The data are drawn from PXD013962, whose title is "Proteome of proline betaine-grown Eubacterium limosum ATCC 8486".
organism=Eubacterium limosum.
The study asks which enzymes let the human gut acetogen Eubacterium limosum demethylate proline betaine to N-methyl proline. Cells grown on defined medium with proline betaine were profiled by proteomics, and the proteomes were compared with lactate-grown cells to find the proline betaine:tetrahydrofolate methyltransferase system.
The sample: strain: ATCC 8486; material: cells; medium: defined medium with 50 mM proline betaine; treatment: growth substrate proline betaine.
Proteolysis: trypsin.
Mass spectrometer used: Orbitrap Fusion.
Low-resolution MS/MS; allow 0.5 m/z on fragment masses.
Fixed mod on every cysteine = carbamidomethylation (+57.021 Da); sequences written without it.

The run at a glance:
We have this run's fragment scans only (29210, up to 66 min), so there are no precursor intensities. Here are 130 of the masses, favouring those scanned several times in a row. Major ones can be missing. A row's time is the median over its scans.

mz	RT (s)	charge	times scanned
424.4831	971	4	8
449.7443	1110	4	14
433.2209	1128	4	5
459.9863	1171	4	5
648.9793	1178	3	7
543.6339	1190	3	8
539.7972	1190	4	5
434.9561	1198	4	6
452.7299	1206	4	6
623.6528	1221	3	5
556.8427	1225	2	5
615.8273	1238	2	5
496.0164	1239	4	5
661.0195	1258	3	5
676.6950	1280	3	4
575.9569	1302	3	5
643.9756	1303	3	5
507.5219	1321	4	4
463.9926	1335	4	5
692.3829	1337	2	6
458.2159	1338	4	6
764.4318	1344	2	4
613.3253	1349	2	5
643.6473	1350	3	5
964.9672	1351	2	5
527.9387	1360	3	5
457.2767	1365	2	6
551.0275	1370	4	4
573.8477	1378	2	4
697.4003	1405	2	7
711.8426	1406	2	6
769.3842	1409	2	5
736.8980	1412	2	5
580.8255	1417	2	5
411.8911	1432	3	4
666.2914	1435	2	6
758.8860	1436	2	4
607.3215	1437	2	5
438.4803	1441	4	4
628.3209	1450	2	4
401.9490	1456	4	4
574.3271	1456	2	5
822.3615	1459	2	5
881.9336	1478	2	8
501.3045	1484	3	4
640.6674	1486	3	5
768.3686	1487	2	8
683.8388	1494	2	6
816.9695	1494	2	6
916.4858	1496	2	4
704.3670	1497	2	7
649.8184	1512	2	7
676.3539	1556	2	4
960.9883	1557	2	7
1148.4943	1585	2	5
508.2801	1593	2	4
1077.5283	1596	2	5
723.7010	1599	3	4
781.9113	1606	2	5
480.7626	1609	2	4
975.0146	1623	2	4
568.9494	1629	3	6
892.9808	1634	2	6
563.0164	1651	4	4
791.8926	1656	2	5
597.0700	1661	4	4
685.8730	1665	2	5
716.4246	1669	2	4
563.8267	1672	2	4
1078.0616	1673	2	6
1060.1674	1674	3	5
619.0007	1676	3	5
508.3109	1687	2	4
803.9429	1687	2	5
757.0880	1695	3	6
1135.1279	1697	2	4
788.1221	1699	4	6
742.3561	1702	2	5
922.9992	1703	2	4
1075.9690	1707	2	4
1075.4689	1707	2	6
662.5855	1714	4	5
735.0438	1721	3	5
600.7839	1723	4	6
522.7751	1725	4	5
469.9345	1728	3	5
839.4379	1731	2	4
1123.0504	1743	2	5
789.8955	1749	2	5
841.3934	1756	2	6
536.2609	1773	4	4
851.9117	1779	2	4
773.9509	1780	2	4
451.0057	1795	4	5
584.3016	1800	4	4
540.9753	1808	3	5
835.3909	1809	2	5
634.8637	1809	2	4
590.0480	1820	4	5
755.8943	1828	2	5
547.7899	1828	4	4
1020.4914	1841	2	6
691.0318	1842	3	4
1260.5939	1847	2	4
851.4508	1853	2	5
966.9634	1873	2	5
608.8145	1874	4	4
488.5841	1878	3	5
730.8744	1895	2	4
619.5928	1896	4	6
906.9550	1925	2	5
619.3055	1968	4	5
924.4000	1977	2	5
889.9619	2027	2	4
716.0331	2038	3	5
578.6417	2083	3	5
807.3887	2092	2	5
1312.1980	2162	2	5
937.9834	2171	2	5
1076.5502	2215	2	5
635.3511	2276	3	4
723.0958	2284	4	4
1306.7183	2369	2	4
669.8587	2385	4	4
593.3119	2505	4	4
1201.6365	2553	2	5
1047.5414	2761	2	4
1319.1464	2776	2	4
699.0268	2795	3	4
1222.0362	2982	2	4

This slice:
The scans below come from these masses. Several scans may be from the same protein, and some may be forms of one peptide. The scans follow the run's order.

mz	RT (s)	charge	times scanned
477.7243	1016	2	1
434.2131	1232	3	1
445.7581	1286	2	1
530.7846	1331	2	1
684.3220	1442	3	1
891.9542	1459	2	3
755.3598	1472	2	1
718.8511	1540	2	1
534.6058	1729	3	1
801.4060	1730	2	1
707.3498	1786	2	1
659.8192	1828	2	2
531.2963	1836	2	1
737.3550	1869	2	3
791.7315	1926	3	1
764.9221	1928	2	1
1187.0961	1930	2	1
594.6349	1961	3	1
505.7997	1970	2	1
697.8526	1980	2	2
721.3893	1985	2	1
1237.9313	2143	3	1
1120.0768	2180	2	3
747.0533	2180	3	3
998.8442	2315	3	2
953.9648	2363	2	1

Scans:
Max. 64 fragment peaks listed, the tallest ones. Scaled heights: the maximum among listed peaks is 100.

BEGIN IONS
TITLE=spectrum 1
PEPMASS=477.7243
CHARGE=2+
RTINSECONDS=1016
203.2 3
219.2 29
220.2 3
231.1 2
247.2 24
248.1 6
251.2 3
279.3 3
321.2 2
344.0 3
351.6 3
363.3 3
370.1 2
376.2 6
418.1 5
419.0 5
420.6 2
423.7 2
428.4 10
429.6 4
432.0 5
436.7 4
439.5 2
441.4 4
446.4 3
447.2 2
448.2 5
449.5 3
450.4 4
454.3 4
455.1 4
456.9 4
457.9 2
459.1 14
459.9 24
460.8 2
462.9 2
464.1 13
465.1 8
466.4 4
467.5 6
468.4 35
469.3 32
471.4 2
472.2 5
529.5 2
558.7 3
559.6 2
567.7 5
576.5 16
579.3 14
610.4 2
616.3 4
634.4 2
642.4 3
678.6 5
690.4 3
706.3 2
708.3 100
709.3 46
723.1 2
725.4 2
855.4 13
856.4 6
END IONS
Marked peaks: y6 708.3; y6 M+1 709.3; parent-H2O(2+) 468.4; a2 219.2; b2 247.2; y5 579.3; y7 855.4; y7(2+) 428.4; b3 376.2; y7 M+1 856.4; b5-H2O 616.3; y6-H2O 690.4; y3 321.2; b5 634.4
Potential peptides: {"VFEEESSK": "confident, 99%"}
Protein: GMP synthase [glutamine-hydrolyzing] (guaA, A0AAC9QVD6)

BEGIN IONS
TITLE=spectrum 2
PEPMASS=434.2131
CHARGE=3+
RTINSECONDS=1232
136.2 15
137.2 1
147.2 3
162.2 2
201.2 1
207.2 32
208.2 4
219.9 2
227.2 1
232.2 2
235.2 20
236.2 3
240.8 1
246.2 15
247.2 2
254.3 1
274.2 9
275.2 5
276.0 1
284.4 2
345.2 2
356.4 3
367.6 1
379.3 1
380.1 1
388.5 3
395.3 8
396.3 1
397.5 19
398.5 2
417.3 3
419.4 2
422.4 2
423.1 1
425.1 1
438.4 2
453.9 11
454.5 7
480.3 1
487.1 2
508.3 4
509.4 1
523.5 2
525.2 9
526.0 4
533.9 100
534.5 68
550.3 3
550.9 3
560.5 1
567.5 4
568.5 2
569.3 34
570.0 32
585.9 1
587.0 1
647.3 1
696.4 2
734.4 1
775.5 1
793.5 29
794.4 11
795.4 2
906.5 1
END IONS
Marked peaks: y8(2+) 533.9; y9(2+) 569.3; a2 207.2; y6 793.5; b2 235.2; y6(2+) 397.5; imm Y 136.2; y7(2+) 453.9; y6 M+1 794.4; y8-H2O(2+) or y8-NH3(2+) 525.2; b3 395.3; y4 567.5; b4 508.3; y8(3+) 356.4; y6-H2O(2+) 388.5; y4-NH3 550.3; y1 147.2; y4 M+1 568.5; b3 M+1 396.3; b4 M+1 509.4
Potential peptides: {"YACIPEEYKK": "confident, 99%"}
Protein: Glycogen synthase (glgA, A0AAC9QTK7)

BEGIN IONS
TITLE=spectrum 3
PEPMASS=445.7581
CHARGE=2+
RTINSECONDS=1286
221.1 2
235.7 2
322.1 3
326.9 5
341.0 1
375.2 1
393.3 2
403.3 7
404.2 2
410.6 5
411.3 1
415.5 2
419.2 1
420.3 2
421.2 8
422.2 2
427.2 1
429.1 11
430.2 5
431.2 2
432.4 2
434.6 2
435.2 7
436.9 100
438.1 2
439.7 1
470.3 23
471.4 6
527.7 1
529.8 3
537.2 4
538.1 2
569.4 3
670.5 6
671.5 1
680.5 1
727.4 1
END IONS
Marked peaks: parent-H2O(2+) 436.9; y4 470.3; b4 421.2; b4-H2O 403.3; y4 M+1 471.4; y6 670.5; y5 569.4; b3 322.1; b2 221.1; a4 393.3; b4-H2O M+1 404.2; b4 M+1 422.2; y6 M+1 671.5
Potential peptides: {"YGTVPVVR": "confident, 99%"}
Protein: Glycogen synthase (glgA, A0AAC9QTK7)

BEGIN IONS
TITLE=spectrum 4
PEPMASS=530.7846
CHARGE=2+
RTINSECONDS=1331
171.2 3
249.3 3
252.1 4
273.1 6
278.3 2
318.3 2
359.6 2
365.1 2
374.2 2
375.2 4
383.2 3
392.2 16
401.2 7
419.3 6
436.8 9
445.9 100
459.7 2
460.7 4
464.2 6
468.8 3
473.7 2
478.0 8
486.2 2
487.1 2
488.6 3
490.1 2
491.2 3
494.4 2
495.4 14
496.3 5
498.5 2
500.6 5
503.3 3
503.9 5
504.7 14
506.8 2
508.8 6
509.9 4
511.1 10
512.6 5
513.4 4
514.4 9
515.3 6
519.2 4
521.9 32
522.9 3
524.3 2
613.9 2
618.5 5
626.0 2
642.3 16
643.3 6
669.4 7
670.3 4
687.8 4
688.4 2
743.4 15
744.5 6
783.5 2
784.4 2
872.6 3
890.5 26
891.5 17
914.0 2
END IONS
Marked peaks: y7(2+) 445.9; parent-H2O(2+) 521.9; y7 890.5; y7 M+1 891.5; y5 642.3; y3 392.2; y6 743.4; y8(2+) 495.4; y7-H2O(2+) 436.8; b5-H2O 514.4; b6 669.4; b4-H2O 401.2; y6 M+1 744.5; y5 M+1 643.3; b4 419.3; y3-NH3 375.2; b6 M+1 670.3; b2 171.2; b7 783.5; b3 318.3; y2 278.3; y3-H2O 374.2
Potential peptides: {"AVFTIHNMK": "confident, 99%"}
Protein: Glycogen synthase (glgA, A0AAC9QTK7)

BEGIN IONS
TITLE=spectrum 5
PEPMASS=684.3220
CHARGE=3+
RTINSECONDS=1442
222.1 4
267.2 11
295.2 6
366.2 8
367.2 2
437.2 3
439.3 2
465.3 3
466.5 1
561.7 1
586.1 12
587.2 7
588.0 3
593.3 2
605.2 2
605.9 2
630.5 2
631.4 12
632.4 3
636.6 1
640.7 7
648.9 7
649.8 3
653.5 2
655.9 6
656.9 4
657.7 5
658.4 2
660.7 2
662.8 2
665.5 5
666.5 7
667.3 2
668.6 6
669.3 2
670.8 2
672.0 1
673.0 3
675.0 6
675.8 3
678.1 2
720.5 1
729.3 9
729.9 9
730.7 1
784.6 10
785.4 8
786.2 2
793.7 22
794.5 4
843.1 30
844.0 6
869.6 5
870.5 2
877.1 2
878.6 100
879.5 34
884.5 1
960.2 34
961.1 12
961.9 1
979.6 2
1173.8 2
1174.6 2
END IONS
Marked peaks: y15(2+) 878.6; y16(2+) 960.2; y14(2+) 843.1; y13(2+) 793.7; y15(3+) 586.1; a2 267.2; y13-H2O(2+) 784.6; y12(2+) 729.3; b3 366.2; b11(2+) 666.5; y11(2+) 655.9; b2 295.2; b5 593.3; parent-H2O(3+) 678.1
Potential peptides: {"MYAVQFHPEVEHSQYGK at M+1": "confident, 99%"}
Protein: GMP synthase [glutamine-hydrolyzing] (guaA, A0AAC9QVD6)

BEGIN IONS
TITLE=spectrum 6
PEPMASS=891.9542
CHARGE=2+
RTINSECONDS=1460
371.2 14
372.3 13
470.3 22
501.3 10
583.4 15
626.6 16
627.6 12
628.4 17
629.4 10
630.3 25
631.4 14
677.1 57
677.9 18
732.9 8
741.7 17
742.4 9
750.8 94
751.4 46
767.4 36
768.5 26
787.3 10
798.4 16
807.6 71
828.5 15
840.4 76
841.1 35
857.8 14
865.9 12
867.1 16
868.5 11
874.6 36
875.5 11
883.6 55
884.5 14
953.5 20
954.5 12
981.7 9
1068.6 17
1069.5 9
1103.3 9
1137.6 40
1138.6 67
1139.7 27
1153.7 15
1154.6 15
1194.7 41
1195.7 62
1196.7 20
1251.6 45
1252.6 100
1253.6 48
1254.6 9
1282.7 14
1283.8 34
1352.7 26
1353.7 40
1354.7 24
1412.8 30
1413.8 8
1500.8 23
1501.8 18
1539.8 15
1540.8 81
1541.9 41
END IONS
Marked peaks: y15(2+) 750.8; y14(2+) 677.1; y13 1251.6; y12 1194.7; y11 1137.6; y7 767.4; y14 1352.7; y6 630.3; y9 953.5; b7-H2O 628.4; b16 1539.8; b12 1153.7; b13 1282.7; y6 M+1 631.4; y9 M+1 954.5; y5 501.3
Potential peptides: {"GIIFTGGPSSVHEEGAPK": "confident, 99%"}
Protein: GMP synthase [glutamine-hydrolyzing] (guaA, A0AAC9QVD6)

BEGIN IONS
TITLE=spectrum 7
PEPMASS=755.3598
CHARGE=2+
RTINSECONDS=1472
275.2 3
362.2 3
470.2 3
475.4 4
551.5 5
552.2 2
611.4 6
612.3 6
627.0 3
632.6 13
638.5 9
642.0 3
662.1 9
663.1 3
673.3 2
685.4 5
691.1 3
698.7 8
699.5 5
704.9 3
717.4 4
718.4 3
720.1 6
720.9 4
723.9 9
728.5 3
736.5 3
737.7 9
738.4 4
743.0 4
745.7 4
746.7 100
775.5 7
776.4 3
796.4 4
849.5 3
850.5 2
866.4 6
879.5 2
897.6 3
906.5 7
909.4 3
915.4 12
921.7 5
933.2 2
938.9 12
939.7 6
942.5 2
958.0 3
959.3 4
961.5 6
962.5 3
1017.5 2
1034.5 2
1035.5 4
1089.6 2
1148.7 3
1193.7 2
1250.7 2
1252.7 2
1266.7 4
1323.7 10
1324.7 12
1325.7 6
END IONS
Marked peaks: parent-H2O(2+) 746.7; y5 638.5; y6 775.5; y7 961.5; b5-H2O 717.4; b7 1035.5; y4 475.4; y7 M+1 962.5; y3 362.2; y6 M+1 776.4; b8 1148.7; y9 1252.7; b7-H2O 1017.5; y8 1089.6
Potential peptides: {"EQYQWHYLNTK": "confident, 99%"}
Protein: Glycogen synthase (glgA, A0AAC9QTK7)

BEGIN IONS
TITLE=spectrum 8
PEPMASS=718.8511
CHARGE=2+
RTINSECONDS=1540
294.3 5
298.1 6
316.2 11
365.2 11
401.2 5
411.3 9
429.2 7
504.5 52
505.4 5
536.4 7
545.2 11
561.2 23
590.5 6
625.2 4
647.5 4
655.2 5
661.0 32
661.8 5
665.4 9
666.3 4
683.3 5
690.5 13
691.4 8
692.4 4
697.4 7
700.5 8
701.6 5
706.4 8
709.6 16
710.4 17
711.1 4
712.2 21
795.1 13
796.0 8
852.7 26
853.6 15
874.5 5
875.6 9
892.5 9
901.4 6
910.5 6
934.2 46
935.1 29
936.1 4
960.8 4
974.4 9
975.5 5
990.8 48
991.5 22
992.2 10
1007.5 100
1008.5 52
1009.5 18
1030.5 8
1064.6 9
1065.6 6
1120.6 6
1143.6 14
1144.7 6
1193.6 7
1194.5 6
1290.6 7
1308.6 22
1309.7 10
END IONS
Marked peaks: y8 1007.5; y8(2+) 504.5; y8 M+1 1008.5; y11 1308.6; b10 1143.6; b5 545.2; y11 M+1 1309.7; y9 1064.6; y5 665.4; y7 892.5; b9 1030.5; y10 1193.6; y4 536.4; b8 901.4; b10 M+1 1144.7; y10 M+1 1194.5; y9 M+1 1065.6; y2 294.3; y7-H2O 874.5; y5-H2O 647.5; y5 M+1 666.3
Potential peptides: {"KDEGDQVEEIFK": "confident, 99%"}
Protein: GMP synthase [glutamine-hydrolyzing] (guaA, A0AAC9QVD6)

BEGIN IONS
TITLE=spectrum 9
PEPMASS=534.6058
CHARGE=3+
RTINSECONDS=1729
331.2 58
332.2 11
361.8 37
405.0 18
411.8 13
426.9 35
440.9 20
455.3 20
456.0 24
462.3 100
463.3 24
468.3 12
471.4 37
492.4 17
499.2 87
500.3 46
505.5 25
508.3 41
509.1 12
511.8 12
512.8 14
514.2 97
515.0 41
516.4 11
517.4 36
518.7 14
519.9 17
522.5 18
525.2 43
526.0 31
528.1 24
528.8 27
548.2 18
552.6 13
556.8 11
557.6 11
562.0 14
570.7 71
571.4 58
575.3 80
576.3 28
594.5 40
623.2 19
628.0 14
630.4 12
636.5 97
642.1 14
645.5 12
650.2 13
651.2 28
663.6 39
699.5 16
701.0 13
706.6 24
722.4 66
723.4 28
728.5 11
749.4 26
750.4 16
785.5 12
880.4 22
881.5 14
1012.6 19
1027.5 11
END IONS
Marked peaks: y4 462.3; b9(2+) 514.2; b11(2+) 636.5; y5 575.3; b10(2+) 570.7; y6 722.4; y3 331.2; y6(2+) 361.8; y6 M+1 723.4; y5 M+1 576.3; b7 749.4; y4 M+1 463.3; b8 880.4; b8(2+) 440.9; b7 M+1 750.4; b10-H2O(2+) 562.0; b8 M+1 881.5; b13(2+) or y13-H2O(2+) 728.5; b9 1027.5
Potential peptides: {"KIYAASDMFLMPSK": "confident, 99%"}
Protein: Glycogen synthase (glgA, A0AAC9QTK7)

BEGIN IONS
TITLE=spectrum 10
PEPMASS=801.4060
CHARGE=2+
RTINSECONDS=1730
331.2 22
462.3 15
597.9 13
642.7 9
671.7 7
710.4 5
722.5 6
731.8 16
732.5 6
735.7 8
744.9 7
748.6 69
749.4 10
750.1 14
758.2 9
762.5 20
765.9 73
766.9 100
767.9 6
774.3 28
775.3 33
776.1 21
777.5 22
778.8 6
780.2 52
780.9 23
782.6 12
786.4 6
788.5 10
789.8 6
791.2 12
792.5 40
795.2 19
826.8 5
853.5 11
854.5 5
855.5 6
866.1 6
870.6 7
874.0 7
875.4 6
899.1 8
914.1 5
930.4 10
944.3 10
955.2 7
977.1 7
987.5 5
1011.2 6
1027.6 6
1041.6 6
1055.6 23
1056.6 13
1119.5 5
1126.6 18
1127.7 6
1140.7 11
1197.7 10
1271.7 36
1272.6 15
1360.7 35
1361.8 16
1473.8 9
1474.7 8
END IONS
The same neutral mass as scan 9, at another charge and at about the same time. Recurring here: scan 9's b9, y3, y4 and y6.
Marked peaks: parent-H2O(2+) 792.5; b11 1271.7; y12 1360.7; y9 1055.6; y3 331.2; y10 1126.6; y12 M+1 1361.8; b11 M+1 1272.6; y4 462.3; y9 M+1 1056.6; y7 853.5; b10 1140.7; y11 1197.7; y13 1473.8; y13 M+1 1474.7; b7-NH3 732.5; y6 722.5; b9 1027.6; y10 M+1 1127.7; y7 M+1 854.5
Potential peptides: {"KIYAASDMFLMPSK": "confident, 99%"}
Protein: Glycogen synthase (glgA, A0AAC9QTK7)

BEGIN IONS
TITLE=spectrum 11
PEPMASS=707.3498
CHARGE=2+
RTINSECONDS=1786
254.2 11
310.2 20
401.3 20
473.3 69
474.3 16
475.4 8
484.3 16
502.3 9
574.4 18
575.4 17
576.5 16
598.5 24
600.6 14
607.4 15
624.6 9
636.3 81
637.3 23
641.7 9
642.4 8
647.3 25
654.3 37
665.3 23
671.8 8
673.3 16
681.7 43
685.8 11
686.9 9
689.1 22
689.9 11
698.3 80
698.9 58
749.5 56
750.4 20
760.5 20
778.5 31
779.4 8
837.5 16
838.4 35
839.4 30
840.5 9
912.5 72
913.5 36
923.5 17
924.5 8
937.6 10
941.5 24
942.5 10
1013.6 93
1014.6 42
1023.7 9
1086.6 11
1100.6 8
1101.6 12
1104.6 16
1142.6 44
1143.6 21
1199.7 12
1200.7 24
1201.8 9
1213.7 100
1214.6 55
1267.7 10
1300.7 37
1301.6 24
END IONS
Marked peaks: y9 1213.7; y7 1013.6; y4 636.3; parent-H2O(2+) 698.3; y6 912.5; y3 473.3; y5 749.5; y9 M+1 1214.6; y8 1142.6; y7 M+1 1014.6; y10 1300.7; y6 M+1 913.5; b7 778.5; b6-H2O 647.3; y10 M+1 1301.6; b8 941.5; b6 665.3; y4 M+1 637.3; y8 M+1 1143.6; y5 M+1 750.4; b7-H2O 760.5; y2 310.2; b4 401.3; b8-H2O 923.5; b5-H2O 484.3; b9 1104.6; y3 M+1 474.3; y9(2+) 607.4; b3-H2O 254.2; b9-H2O 1086.6; b10 1267.7; b8 M+1 942.5; b5 502.3; b7 M+1 779.4
Potential peptides: {"ISAETYLYYYK": "confident, 99%"}
Protein: Glycogen synthase (glgA, A0AAC9QTK7)

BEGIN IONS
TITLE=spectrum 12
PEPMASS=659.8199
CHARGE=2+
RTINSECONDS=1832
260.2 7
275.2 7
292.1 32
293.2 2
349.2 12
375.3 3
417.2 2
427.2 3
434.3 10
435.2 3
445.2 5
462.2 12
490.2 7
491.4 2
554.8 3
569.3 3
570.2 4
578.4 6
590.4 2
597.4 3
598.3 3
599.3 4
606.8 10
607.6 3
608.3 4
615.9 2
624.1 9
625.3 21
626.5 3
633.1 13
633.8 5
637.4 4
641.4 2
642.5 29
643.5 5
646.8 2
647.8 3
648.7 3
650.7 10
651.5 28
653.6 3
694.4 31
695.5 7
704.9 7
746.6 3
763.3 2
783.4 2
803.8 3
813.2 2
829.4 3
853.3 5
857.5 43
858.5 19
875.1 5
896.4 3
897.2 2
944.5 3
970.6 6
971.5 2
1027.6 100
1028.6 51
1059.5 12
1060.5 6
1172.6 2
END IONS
Marked peaks: y9 1027.6; y9 M+1 1028.6; y7 857.5; b2 292.1; y6 694.4; b5 625.3; y7 M+1 858.5; b4 462.2; b3 349.2; b9 1059.5; parent-H2O(2+) 650.7; a4 434.3; y2 260.2; b2-NH3 275.2; y4 490.2; y6 M+1 695.5; b9 M+1 1060.5; y8 970.6; b4-NH3 445.2; y5 637.4; b5-NH3 608.3; b8 944.5; y3 375.3; b7 829.4; b10 1172.6; y8 M+1 971.5; y4 M+1 491.4
Potential peptides: {"YQGLYGFDDLK": "confident, 99%"}
Protein: Glycogen synthase (glgA, A0AAC9QTK7)

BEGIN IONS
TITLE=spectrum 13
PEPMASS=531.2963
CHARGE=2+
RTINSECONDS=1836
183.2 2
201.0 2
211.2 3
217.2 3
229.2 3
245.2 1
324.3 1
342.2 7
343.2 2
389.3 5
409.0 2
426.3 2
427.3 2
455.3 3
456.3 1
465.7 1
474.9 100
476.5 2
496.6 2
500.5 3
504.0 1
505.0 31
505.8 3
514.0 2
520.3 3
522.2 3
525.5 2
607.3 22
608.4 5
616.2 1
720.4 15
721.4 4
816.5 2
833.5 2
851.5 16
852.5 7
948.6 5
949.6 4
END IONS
Marked peaks: y8(2+) 474.9; y5 607.3; y7 851.5; y6 720.4; b3 342.2; y7 M+1 852.5; y8 948.6; y5 M+1 608.4; y3 389.3; y6 M+1 721.4; y4 520.3; b2 211.2; b4 455.3; a4 427.3; a2 183.2; y7-H2O 833.5; y7(2+) 426.3; b3-H2O 324.3
Potential peptides: {"IPMISMITR": "confident, 99%"}
Protein: Glycogen synthase (glgA, A0AAC9QTK7)

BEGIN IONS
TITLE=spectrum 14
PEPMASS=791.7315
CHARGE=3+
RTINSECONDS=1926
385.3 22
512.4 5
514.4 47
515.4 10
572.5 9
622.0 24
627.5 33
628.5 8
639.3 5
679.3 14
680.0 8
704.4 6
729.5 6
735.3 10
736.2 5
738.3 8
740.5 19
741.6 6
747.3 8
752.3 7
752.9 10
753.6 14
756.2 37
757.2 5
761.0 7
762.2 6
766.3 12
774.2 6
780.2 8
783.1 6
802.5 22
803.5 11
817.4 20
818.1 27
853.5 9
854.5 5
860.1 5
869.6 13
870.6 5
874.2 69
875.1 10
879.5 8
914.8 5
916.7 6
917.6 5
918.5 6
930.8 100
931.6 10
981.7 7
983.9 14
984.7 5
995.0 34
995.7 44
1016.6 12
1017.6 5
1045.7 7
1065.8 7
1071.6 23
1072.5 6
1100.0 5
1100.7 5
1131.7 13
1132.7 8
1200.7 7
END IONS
Marked peaks: b17(2+) 930.8; b16(2+) 874.2; y4 514.4; b18(2+) 995.0; y5 627.5; b12(2+) 622.0; y3 385.3; b8 802.5; b15(2+) 817.4; y6 740.5; b13(2+) 679.3; y9 1131.7; y7 869.6; y8 1016.6; b8 M+1 803.5; y4 M+1 515.4; b14(2+) 752.9; b11(2+) 572.5; y5 M+1 628.5; y9 M+1 1132.7; y6 M+1 741.6; y8 M+1 1017.6; y7 M+1 870.6
Potential peptides: {"SHHNVGGLPEDVDFELIEPLR": "confident, 99%"}
Protein: GMP synthase [glutamine-hydrolyzing] (guaA, A0AAC9QVD6)

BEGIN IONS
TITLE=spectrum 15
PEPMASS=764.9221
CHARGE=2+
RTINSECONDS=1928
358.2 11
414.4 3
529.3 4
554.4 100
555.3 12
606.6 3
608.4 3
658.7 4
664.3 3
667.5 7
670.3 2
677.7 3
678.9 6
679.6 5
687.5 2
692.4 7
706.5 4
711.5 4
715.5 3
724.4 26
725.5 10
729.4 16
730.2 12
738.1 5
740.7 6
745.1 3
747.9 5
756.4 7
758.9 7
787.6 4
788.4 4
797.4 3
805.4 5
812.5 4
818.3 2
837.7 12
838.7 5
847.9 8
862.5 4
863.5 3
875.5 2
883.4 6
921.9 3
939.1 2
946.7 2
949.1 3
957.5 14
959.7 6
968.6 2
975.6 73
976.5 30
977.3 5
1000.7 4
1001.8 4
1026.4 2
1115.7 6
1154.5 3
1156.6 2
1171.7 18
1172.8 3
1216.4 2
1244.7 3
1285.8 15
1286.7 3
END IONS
Marked peaks: y5 554.4; b9 975.6; b9 M+1 976.5; y7 724.4; b11 1171.7; b12 1285.8; b9-H2O 957.5; y8 837.7; y5 M+1 555.3; y3 358.2; y7 M+1 725.5; b6 692.4; y6 667.5; y10 1115.7; b7 805.4; y8 M+1 838.7; b7-H2O 787.6; b5 529.3; b8 862.5; y9 1000.7; b12 M+1 1286.7; b11 M+1 1172.8; a6 664.3; b4 414.4
Potential peptides: {"TALQDYLGLPVNPK": "confident, 99%"}
Protein: Glycogen synthase (glgA, A0AAC9QTK7)

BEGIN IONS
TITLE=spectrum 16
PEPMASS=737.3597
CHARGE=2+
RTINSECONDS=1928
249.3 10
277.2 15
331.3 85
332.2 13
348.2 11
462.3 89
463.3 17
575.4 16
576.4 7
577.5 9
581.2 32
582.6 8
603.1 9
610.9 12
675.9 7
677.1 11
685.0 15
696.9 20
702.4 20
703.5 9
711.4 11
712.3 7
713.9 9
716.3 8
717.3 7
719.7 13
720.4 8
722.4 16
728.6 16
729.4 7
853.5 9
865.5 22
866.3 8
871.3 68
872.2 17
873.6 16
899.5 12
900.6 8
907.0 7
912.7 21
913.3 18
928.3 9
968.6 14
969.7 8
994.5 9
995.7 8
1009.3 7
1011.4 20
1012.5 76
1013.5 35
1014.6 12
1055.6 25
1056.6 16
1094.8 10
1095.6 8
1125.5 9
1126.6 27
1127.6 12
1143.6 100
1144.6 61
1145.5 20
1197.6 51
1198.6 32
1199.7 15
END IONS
Compared with scan 9, the neutral mass is about 128.09 Da lighter. The peaks in common include scan 9's y3, y4, y5 and y6. Moved by the same mass: that scan's b9 to 899.5 (b8 here).
Marked peaks: b10 1143.6; y4 462.3; y3 331.3; b9 1012.5; b10 M+1 1144.6; y11 1197.6; b9 M+1 1013.5; y11 M+1 1198.6; y10 1126.6; y9 1055.6; y4 M+1 463.3; y5 575.4; parent-H2O(2+) 728.6; y6 722.4; y9 M+1 1056.6; b2 277.2; y8 968.6; y10 M+1 1127.6; b8 899.5; b3 348.2; a2 249.3; y7 853.5; b9-H2O 994.5; b10-H2O 1125.5; b8 M+1 900.6; y8 M+1 969.7; y5 M+1 576.4
Potential peptides: {"IYAASDMFLMPSK": "confident, 99%"}
Protein: Glycogen synthase (glgA, A0AAC9QTK7)

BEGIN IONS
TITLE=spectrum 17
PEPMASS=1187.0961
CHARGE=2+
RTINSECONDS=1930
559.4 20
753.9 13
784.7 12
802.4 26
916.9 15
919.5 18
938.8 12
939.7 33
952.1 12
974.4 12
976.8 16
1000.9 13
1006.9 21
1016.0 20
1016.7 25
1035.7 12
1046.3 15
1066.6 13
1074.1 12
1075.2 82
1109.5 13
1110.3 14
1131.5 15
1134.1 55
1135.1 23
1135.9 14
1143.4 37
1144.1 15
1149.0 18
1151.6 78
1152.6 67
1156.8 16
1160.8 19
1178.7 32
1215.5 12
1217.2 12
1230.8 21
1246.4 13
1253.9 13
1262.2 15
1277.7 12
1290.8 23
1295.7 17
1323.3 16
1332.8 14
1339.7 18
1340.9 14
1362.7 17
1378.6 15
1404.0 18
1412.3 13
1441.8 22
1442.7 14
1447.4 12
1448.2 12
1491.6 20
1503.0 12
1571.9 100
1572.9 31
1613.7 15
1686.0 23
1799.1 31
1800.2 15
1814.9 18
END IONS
Marked peaks: y13 1571.9; y19(2+) 1075.2; y13 M+1 1572.9; y16 1799.1; b8 802.4; y8 1016.7; y10 1230.8; b13-H2O 1339.7; y16 M+1 1800.2
Potential peptides: {"SHHNVGGLPEDVDFELIEPLR": "fairly confident, 90%"}
Protein: GMP synthase [glutamine-hydrolyzing] (guaA, A0AAC9QVD6)

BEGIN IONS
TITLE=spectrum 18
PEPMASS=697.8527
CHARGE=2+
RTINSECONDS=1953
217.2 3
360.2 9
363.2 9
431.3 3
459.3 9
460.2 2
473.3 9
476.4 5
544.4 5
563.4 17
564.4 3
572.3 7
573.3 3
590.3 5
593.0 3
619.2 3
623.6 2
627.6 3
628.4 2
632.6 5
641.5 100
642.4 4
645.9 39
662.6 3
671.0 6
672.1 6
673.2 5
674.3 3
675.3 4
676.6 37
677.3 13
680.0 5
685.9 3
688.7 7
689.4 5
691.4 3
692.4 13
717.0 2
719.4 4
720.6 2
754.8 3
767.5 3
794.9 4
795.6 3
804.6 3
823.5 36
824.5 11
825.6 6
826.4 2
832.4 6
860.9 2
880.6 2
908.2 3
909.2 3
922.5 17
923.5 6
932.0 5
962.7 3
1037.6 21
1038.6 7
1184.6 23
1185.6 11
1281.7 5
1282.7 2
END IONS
Marked peaks: y11(2+) 641.5; y7 823.5; y10 1184.6; y9 1037.6; y5 563.4; y8 922.5; y6 692.4; y7 M+1 824.5; y10 M+1 1185.6; b4 473.3; y4-NH3 459.3; y3 363.2; b5 572.3; y9 M+1 1038.6; y8 M+1 923.5; b7 832.4; y11 1281.7; a5 544.4; y4 476.4; y5 M+1 564.4; y10(2+) 593.0; b5 M+1 573.3; y4-NH3 M+1 460.2; y11 M+1 1282.7
Potential peptides: {"IPFDVMESISTR": "confident, 99%"}
Protein: GMP synthase [glutamine-hydrolyzing] (guaA, A0AAC9QVD6)

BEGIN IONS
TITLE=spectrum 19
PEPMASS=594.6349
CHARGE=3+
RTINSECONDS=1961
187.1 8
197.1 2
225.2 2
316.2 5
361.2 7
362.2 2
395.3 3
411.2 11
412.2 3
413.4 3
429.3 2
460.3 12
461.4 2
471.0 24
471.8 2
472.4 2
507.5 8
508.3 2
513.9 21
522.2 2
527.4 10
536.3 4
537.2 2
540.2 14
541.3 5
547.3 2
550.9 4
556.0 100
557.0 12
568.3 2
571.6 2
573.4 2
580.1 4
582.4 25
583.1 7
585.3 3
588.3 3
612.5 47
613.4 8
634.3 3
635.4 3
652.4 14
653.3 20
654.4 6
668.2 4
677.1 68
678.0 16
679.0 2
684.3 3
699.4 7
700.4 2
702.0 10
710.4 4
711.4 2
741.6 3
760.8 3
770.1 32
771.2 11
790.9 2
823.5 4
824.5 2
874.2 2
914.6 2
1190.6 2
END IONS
Marked peaks: y9(2+) 556.0; y11(2+) 677.1; y10(2+) 612.5; y13(2+) 770.1; y7(2+) 471.0; y13(3+) 513.9; b6-H2O 653.3; b12-H2O(2+) 652.4; b5-H2O 540.2; y3 460.3; b4-H2O 411.2; b13-H2O(2+) 702.0; y8(2+) 527.4; y2 361.2; b6-H2O M+1 654.4; b5-H2O M+1 541.3; b8-H2O 823.5; b7-H2O 710.4; y12(2+) 741.6; b4-H2O M+1 412.2; b2-H2O 225.2; y4 573.4; b7-H2O M+1 711.4; y3 M+1 461.4; y2 M+1 362.2; b8-H2O M+1 824.5
Potential peptides: {"ELGEELGLDHDLVWR at M+1": "confident, 99%"}
Protein: GMP synthase [glutamine-hydrolyzing] (guaA, A0AAC9QVD6)

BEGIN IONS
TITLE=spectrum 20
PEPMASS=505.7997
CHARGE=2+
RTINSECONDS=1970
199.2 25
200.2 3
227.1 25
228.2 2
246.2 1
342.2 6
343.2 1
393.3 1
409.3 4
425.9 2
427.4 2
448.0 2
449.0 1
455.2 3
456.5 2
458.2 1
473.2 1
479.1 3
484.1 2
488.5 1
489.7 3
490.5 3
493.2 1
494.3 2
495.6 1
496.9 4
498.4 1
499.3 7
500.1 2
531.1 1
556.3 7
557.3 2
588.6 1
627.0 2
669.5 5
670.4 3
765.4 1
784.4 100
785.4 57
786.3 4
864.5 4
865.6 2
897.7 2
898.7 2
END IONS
Marked peaks: y6 784.4; y6 M+1 785.4; a2 199.2; b2 227.1; y4 556.3; b3 342.2; y5 669.5; y3 409.3; parent-H2O(2+) 496.9; b7 864.5; b4 455.2; y5 M+1 670.4; y4 M+1 557.3; a4 427.4; b7 M+1 865.6; b6 765.4; y2 246.2
Potential peptides: {"LIDIFYVK": "confident, 99%"}
Protein: Glycogen synthase (glgA, A0AAC9QTK7)

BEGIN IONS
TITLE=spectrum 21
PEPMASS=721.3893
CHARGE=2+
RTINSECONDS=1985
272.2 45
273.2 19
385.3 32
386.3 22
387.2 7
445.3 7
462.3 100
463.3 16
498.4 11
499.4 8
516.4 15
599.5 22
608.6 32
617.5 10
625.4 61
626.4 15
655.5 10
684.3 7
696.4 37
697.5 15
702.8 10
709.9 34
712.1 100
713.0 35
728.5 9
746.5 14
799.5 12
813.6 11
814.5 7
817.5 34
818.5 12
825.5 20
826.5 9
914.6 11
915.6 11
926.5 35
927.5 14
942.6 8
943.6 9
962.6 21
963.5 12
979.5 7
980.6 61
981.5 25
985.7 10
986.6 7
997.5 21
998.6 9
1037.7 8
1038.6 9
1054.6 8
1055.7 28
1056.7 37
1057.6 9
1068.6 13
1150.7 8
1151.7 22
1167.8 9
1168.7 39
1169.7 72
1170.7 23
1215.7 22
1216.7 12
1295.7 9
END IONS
Marked peaks: y4 462.3; parent-H2O(2+) 712.1; y5 625.4; b9 980.6; y6 696.4; y8 926.5; b8 817.5; y11(2+) 608.6; b9 M+1 981.5; y11 1215.7; y11-H2O(2+) or b6-H2O 599.5; b9-H2O 962.6; y9 997.5; y7 825.5; y4 M+1 463.3; b5 516.4; y6 M+1 697.5; y5 M+1 626.4; y8 M+1 927.5; b7 746.5; y10 1068.6; b8-H2O 799.5; y11 M+1 1216.7; b8 M+1 818.5; b9-H2O M+1 963.5; b5-H2O 498.4; b6 617.5; b7-H2O 728.5; y7 M+1 826.5; y9 M+1 998.6; b12 1295.7; y9-H2O 979.5
Potential peptides: {"ILFAATEAYPFAK": "confident, 99%"}
Protein: Glycogen synthase (glgA, A0AAC9QTK7)

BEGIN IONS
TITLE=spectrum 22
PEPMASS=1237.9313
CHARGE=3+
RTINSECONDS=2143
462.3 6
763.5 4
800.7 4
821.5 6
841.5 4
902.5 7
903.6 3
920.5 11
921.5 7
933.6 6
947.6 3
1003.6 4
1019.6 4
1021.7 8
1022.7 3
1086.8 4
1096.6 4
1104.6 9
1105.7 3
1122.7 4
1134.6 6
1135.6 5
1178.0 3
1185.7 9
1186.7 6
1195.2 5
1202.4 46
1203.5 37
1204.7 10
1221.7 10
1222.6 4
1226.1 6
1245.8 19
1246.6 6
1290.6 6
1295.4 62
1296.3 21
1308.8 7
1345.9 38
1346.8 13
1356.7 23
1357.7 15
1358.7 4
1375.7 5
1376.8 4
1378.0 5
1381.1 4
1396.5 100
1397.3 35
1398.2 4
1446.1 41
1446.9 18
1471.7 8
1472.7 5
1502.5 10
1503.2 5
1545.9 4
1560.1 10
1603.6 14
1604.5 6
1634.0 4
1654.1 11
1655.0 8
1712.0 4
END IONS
Marked peaks: y25(2+) 1396.5; y23(2+) 1295.4; y21(2+) 1202.4; y26(2+) 1446.1; y24(2+) 1345.9; y12 1356.7; y22(2+) 1245.8; y12 M+1 1357.7; y29(2+) 1603.6; y30(2+) or b31(2+) 1654.1; b9 920.5; b12 1221.7; y27(2+) or b28-H2O(2+) 1502.5; y28(2+) 1560.1; b11-H2O 1104.6; y13 1471.7; y18(2+) or b10 1021.7; b9-H2O 902.5; b13 1308.8; y4 462.3; b8 821.5; y9 933.6; y13 M+1 1472.7; b11 1122.7; b12 M+1 1222.6; b10-H2O 1003.6; y10 1096.6; b11-H2O M+1 1105.7; b9-H2O M+1 903.6
Potential peptides: {"GALYTSDLVTTVSPTYAEELKDPYYGEGLDGVMR at M+1": "confident, 99%"}
Protein: Glycogen synthase (glgA, A0AAC9QTK7)

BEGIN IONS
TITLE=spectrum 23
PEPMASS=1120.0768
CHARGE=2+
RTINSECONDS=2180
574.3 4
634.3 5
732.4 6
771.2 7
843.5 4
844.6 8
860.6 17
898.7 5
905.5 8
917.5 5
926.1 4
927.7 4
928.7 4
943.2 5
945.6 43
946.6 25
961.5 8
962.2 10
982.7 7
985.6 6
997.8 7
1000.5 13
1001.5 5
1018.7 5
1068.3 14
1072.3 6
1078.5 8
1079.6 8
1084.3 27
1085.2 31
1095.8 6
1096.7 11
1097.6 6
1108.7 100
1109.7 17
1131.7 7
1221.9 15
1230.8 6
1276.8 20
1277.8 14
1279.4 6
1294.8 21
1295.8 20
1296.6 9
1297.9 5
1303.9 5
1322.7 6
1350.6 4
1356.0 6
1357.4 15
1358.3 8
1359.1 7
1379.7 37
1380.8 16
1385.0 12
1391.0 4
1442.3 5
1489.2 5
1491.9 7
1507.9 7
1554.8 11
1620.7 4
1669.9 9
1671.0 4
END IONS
Marked peaks: y10 1108.7; y9 945.6; y13 1379.7; y9 M+1 946.6; b11 1294.8; b11 M+1 1295.8; b11-H2O 1276.8; y10 M+1 1109.7; b7 860.6; y13 M+1 1380.8; y11 1221.9; b9-H2O 1000.5; y14 1507.9; b10 1131.7; b6 732.4; y12 1322.7; b8 917.5; b9 1018.7; y6 634.3; y9-H2O 927.7; b7-NH3 843.5
Potential peptides: {"NIDYLLQGTIYPDVIESGTK": "fairly confident, 90%"}
Protein: GMP synthase [glutamine-hydrolyzing] (guaA, A0AAC9QVD6)

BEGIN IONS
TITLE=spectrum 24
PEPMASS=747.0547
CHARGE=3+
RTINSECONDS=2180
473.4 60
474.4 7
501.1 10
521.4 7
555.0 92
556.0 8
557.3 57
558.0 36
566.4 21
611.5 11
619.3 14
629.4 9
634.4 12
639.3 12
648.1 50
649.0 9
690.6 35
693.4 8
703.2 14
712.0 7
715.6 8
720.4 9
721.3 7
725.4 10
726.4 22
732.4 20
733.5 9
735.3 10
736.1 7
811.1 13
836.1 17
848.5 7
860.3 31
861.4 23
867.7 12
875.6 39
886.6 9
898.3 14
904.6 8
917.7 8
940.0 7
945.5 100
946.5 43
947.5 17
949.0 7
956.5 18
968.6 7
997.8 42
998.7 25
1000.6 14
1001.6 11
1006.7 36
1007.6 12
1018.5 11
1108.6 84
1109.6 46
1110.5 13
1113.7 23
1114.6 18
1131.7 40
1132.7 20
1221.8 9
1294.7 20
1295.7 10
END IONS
The same neutral mass as scan 23, in a different charge state and at about the same time. Recurring here: that scan's b8, b9, b10, b11, y6, y9, y10 and y11.
Marked peaks: y9 945.5; y10(2+) 555.0; y10 1108.6; y9(2+) 473.4; b10-H2O(2+) 557.3; b11(2+) 648.1; y10 M+1 1109.6; y9 M+1 946.5; b10 1131.7; y18(2+) 1006.7; y13(2+) 690.6; b15(2+) 860.3; b10-H2O 1113.7; b10(2+) 566.4; b10 M+1 1132.7; b6 732.4; b11 1294.7; b10-H2O M+1 1114.6; b5 619.3; b9-H2O 1000.6; y15(2+) 811.1; y6 634.4; y16(2+) 867.7; b9 1018.5; y11(2+) 611.5; b9-H2O M+1 1001.6; b11 M+1 1295.7; y7 733.5; y11 1221.8; b8 917.7; y5 521.4; y8 848.5; y17-H2O(2+) 940.0; y17(2+) 949.0
Potential peptides: {"NIDYLLQGTIYPDVIESGTK": "confident, 99%"}
Protein: GMP synthase [glutamine-hydrolyzing] (guaA, A0AAC9QVD6)

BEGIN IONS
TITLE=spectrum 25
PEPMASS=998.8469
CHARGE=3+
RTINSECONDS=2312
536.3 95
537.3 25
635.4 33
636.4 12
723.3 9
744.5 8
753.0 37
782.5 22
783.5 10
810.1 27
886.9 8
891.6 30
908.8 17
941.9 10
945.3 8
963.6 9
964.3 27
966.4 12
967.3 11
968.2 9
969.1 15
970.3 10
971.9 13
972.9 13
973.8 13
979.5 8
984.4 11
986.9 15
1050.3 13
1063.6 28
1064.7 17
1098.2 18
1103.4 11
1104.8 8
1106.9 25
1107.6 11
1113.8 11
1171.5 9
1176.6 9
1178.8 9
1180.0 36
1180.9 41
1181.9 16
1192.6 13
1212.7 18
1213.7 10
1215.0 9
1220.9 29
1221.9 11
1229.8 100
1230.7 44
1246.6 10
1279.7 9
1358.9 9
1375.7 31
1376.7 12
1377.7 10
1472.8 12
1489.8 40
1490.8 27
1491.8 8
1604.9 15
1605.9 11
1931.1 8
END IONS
Marked peaks: b23(2+) 1229.8; y4 536.3; b14 1489.8; y13(2+) 753.0; b22(2+) 1180.0; y5 635.4; b13 1375.7; y15(2+) 891.6; y9 1063.6; y14(2+) 810.1; b14 M+1 1490.8; b21(2+) 1106.9; y4 M+1 537.3; y6 782.5; b12 1212.7; y9 M+1 1064.7; b17(2+) 908.8; b20(2+) 1050.3; b18(2+) or y8 966.4; b14-NH3 1472.8; y5 M+1 636.4; b13 M+1 1376.7; y19(2+) 1113.8; y6 M+1 783.5; y22-H2O(2+) 1246.6; b12 M+1 1213.7; y11 1279.7; y10 1178.8; b18 1931.1
Potential peptides: {"TVGILNGIDETVYNPQTDPALFVPYTR at M+1": "fairly confident, 90%"}
Protein: Glycogen synthase (glgA, A0AAC9QTK7)

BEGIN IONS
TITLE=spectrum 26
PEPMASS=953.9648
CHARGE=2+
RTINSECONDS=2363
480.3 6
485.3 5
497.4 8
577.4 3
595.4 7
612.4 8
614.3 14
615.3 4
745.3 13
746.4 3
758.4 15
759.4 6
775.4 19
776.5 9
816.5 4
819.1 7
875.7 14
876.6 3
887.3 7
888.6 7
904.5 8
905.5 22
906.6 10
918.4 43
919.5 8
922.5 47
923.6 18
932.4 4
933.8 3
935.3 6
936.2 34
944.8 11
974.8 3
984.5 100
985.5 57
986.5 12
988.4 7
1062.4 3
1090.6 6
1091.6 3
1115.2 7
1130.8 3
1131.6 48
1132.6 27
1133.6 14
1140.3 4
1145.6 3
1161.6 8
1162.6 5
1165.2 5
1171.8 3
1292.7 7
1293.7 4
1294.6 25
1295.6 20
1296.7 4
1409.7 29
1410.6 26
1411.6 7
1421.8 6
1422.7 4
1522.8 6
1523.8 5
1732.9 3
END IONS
Marked peaks: y8 984.5; y8 M+1 985.5; y9 1131.6; b8 922.5; y11 1409.7; y9 M+1 1132.6; y11 M+1 1410.6; y10 1294.6; b8-NH3 905.5; y10 M+1 1295.6; b7 775.4; b8 M+1 923.6; b7-NH3 758.4; y14(2+) 875.7; y4 614.3; y5 745.3; b8-NH3 M+1 906.6; b7 M+1 776.5; b11 1161.6; b5 497.4; b6 612.4; b8-H2O 904.5; b6-NH3 595.4; y7 887.3; b12 1292.7; y12 1522.8; b13 1421.8; b5-NH3 480.3; b7-NH3 M+1 759.4; b10 1090.6; y12 M+1 1523.8; b11 M+1 1162.6; y3 485.3; b12 M+1 1293.7; y6 816.5; y4 M+1 615.3; b13 M+1 1422.7; y14-NH3 1732.9; b10 M+1 1091.6; y5 M+1 746.4
Potential peptides: {"GVLNLDYFPAAMEFYR at M+1": "confident, 99%"}
Protein: Glycogen synthase (glgA, A0AAC9QTK7)

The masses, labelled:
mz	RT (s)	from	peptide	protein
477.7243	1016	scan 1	VFEEESSK	guaA
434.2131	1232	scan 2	YACIPEEYKK	glgA
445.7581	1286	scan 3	YGTVPVVR	glgA
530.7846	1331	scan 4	AVFTIHNMK	glgA
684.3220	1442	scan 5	MYAVQFHPEVEHSQYGK at M+1	guaA
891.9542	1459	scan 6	GIIFTGGPSSVHEEGAPK	guaA
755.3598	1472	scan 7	EQYQWHYLNTK	glgA
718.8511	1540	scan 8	KDEGDQVEEIFK	guaA
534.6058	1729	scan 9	KIYAASDMFLMPSK	glgA
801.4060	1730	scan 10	KIYAASDMFLMPSK	glgA
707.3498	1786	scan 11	ISAETYLYYYK	glgA
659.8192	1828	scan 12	YQGLYGFDDLK	glgA
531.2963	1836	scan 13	IPMISMITR	glgA
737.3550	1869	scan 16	IYAASDMFLMPSK	glgA
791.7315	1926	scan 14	SHHNVGGLPEDVDFELIEPLR	guaA
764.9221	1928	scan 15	TALQDYLGLPVNPK	glgA
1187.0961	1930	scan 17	SHHNVGGLPEDVDFELIEPLR	guaA
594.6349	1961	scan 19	ELGEELGLDHDLVWR at M+1	guaA
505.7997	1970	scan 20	LIDIFYVK	glgA
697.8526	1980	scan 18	IPFDVMESISTR	guaA
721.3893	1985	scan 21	ILFAATEAYPFAK	glgA
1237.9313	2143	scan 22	GALYTSDLVTTVSPTYAEELKDPYYGEGLDGVMR at M+1	glgA
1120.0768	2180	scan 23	NIDYLLQGTIYPDVIESGTK	guaA
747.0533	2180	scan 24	NIDYLLQGTIYPDVIESGTK	guaA
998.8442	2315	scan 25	TVGILNGIDETVYNPQTDPALFVPYTR at M+1	glgA
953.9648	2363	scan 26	GVLNLDYFPAAMEFYR at M+1	glgA

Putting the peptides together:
- Scans 1, 5, 6, 8, 14, 17, 18, 19, 23 and 24: 8 peptides of GMP synthase [glutamine-hydrolyzing] (guaA, A0AAC9QVD6). These scans cover residues 50-67, 165-181, 257-268, 308-315, 318-337, 344-364, 373-387 and 475-486 of its 512 residues.
- Scans 2, 3, 4, 7, 9, 10, 11, 12, 13, 15, 16, 20, 21, 22, 25 and 26: 15 peptides of Glycogen synthase (glgA, A0AAC9QTK7). These scans cover residues 6-18, 47-56, 60-67, 148-194, 201-234, 240-266, 276-298, 360-373, 387-394 and 460-470 of its 477 residues.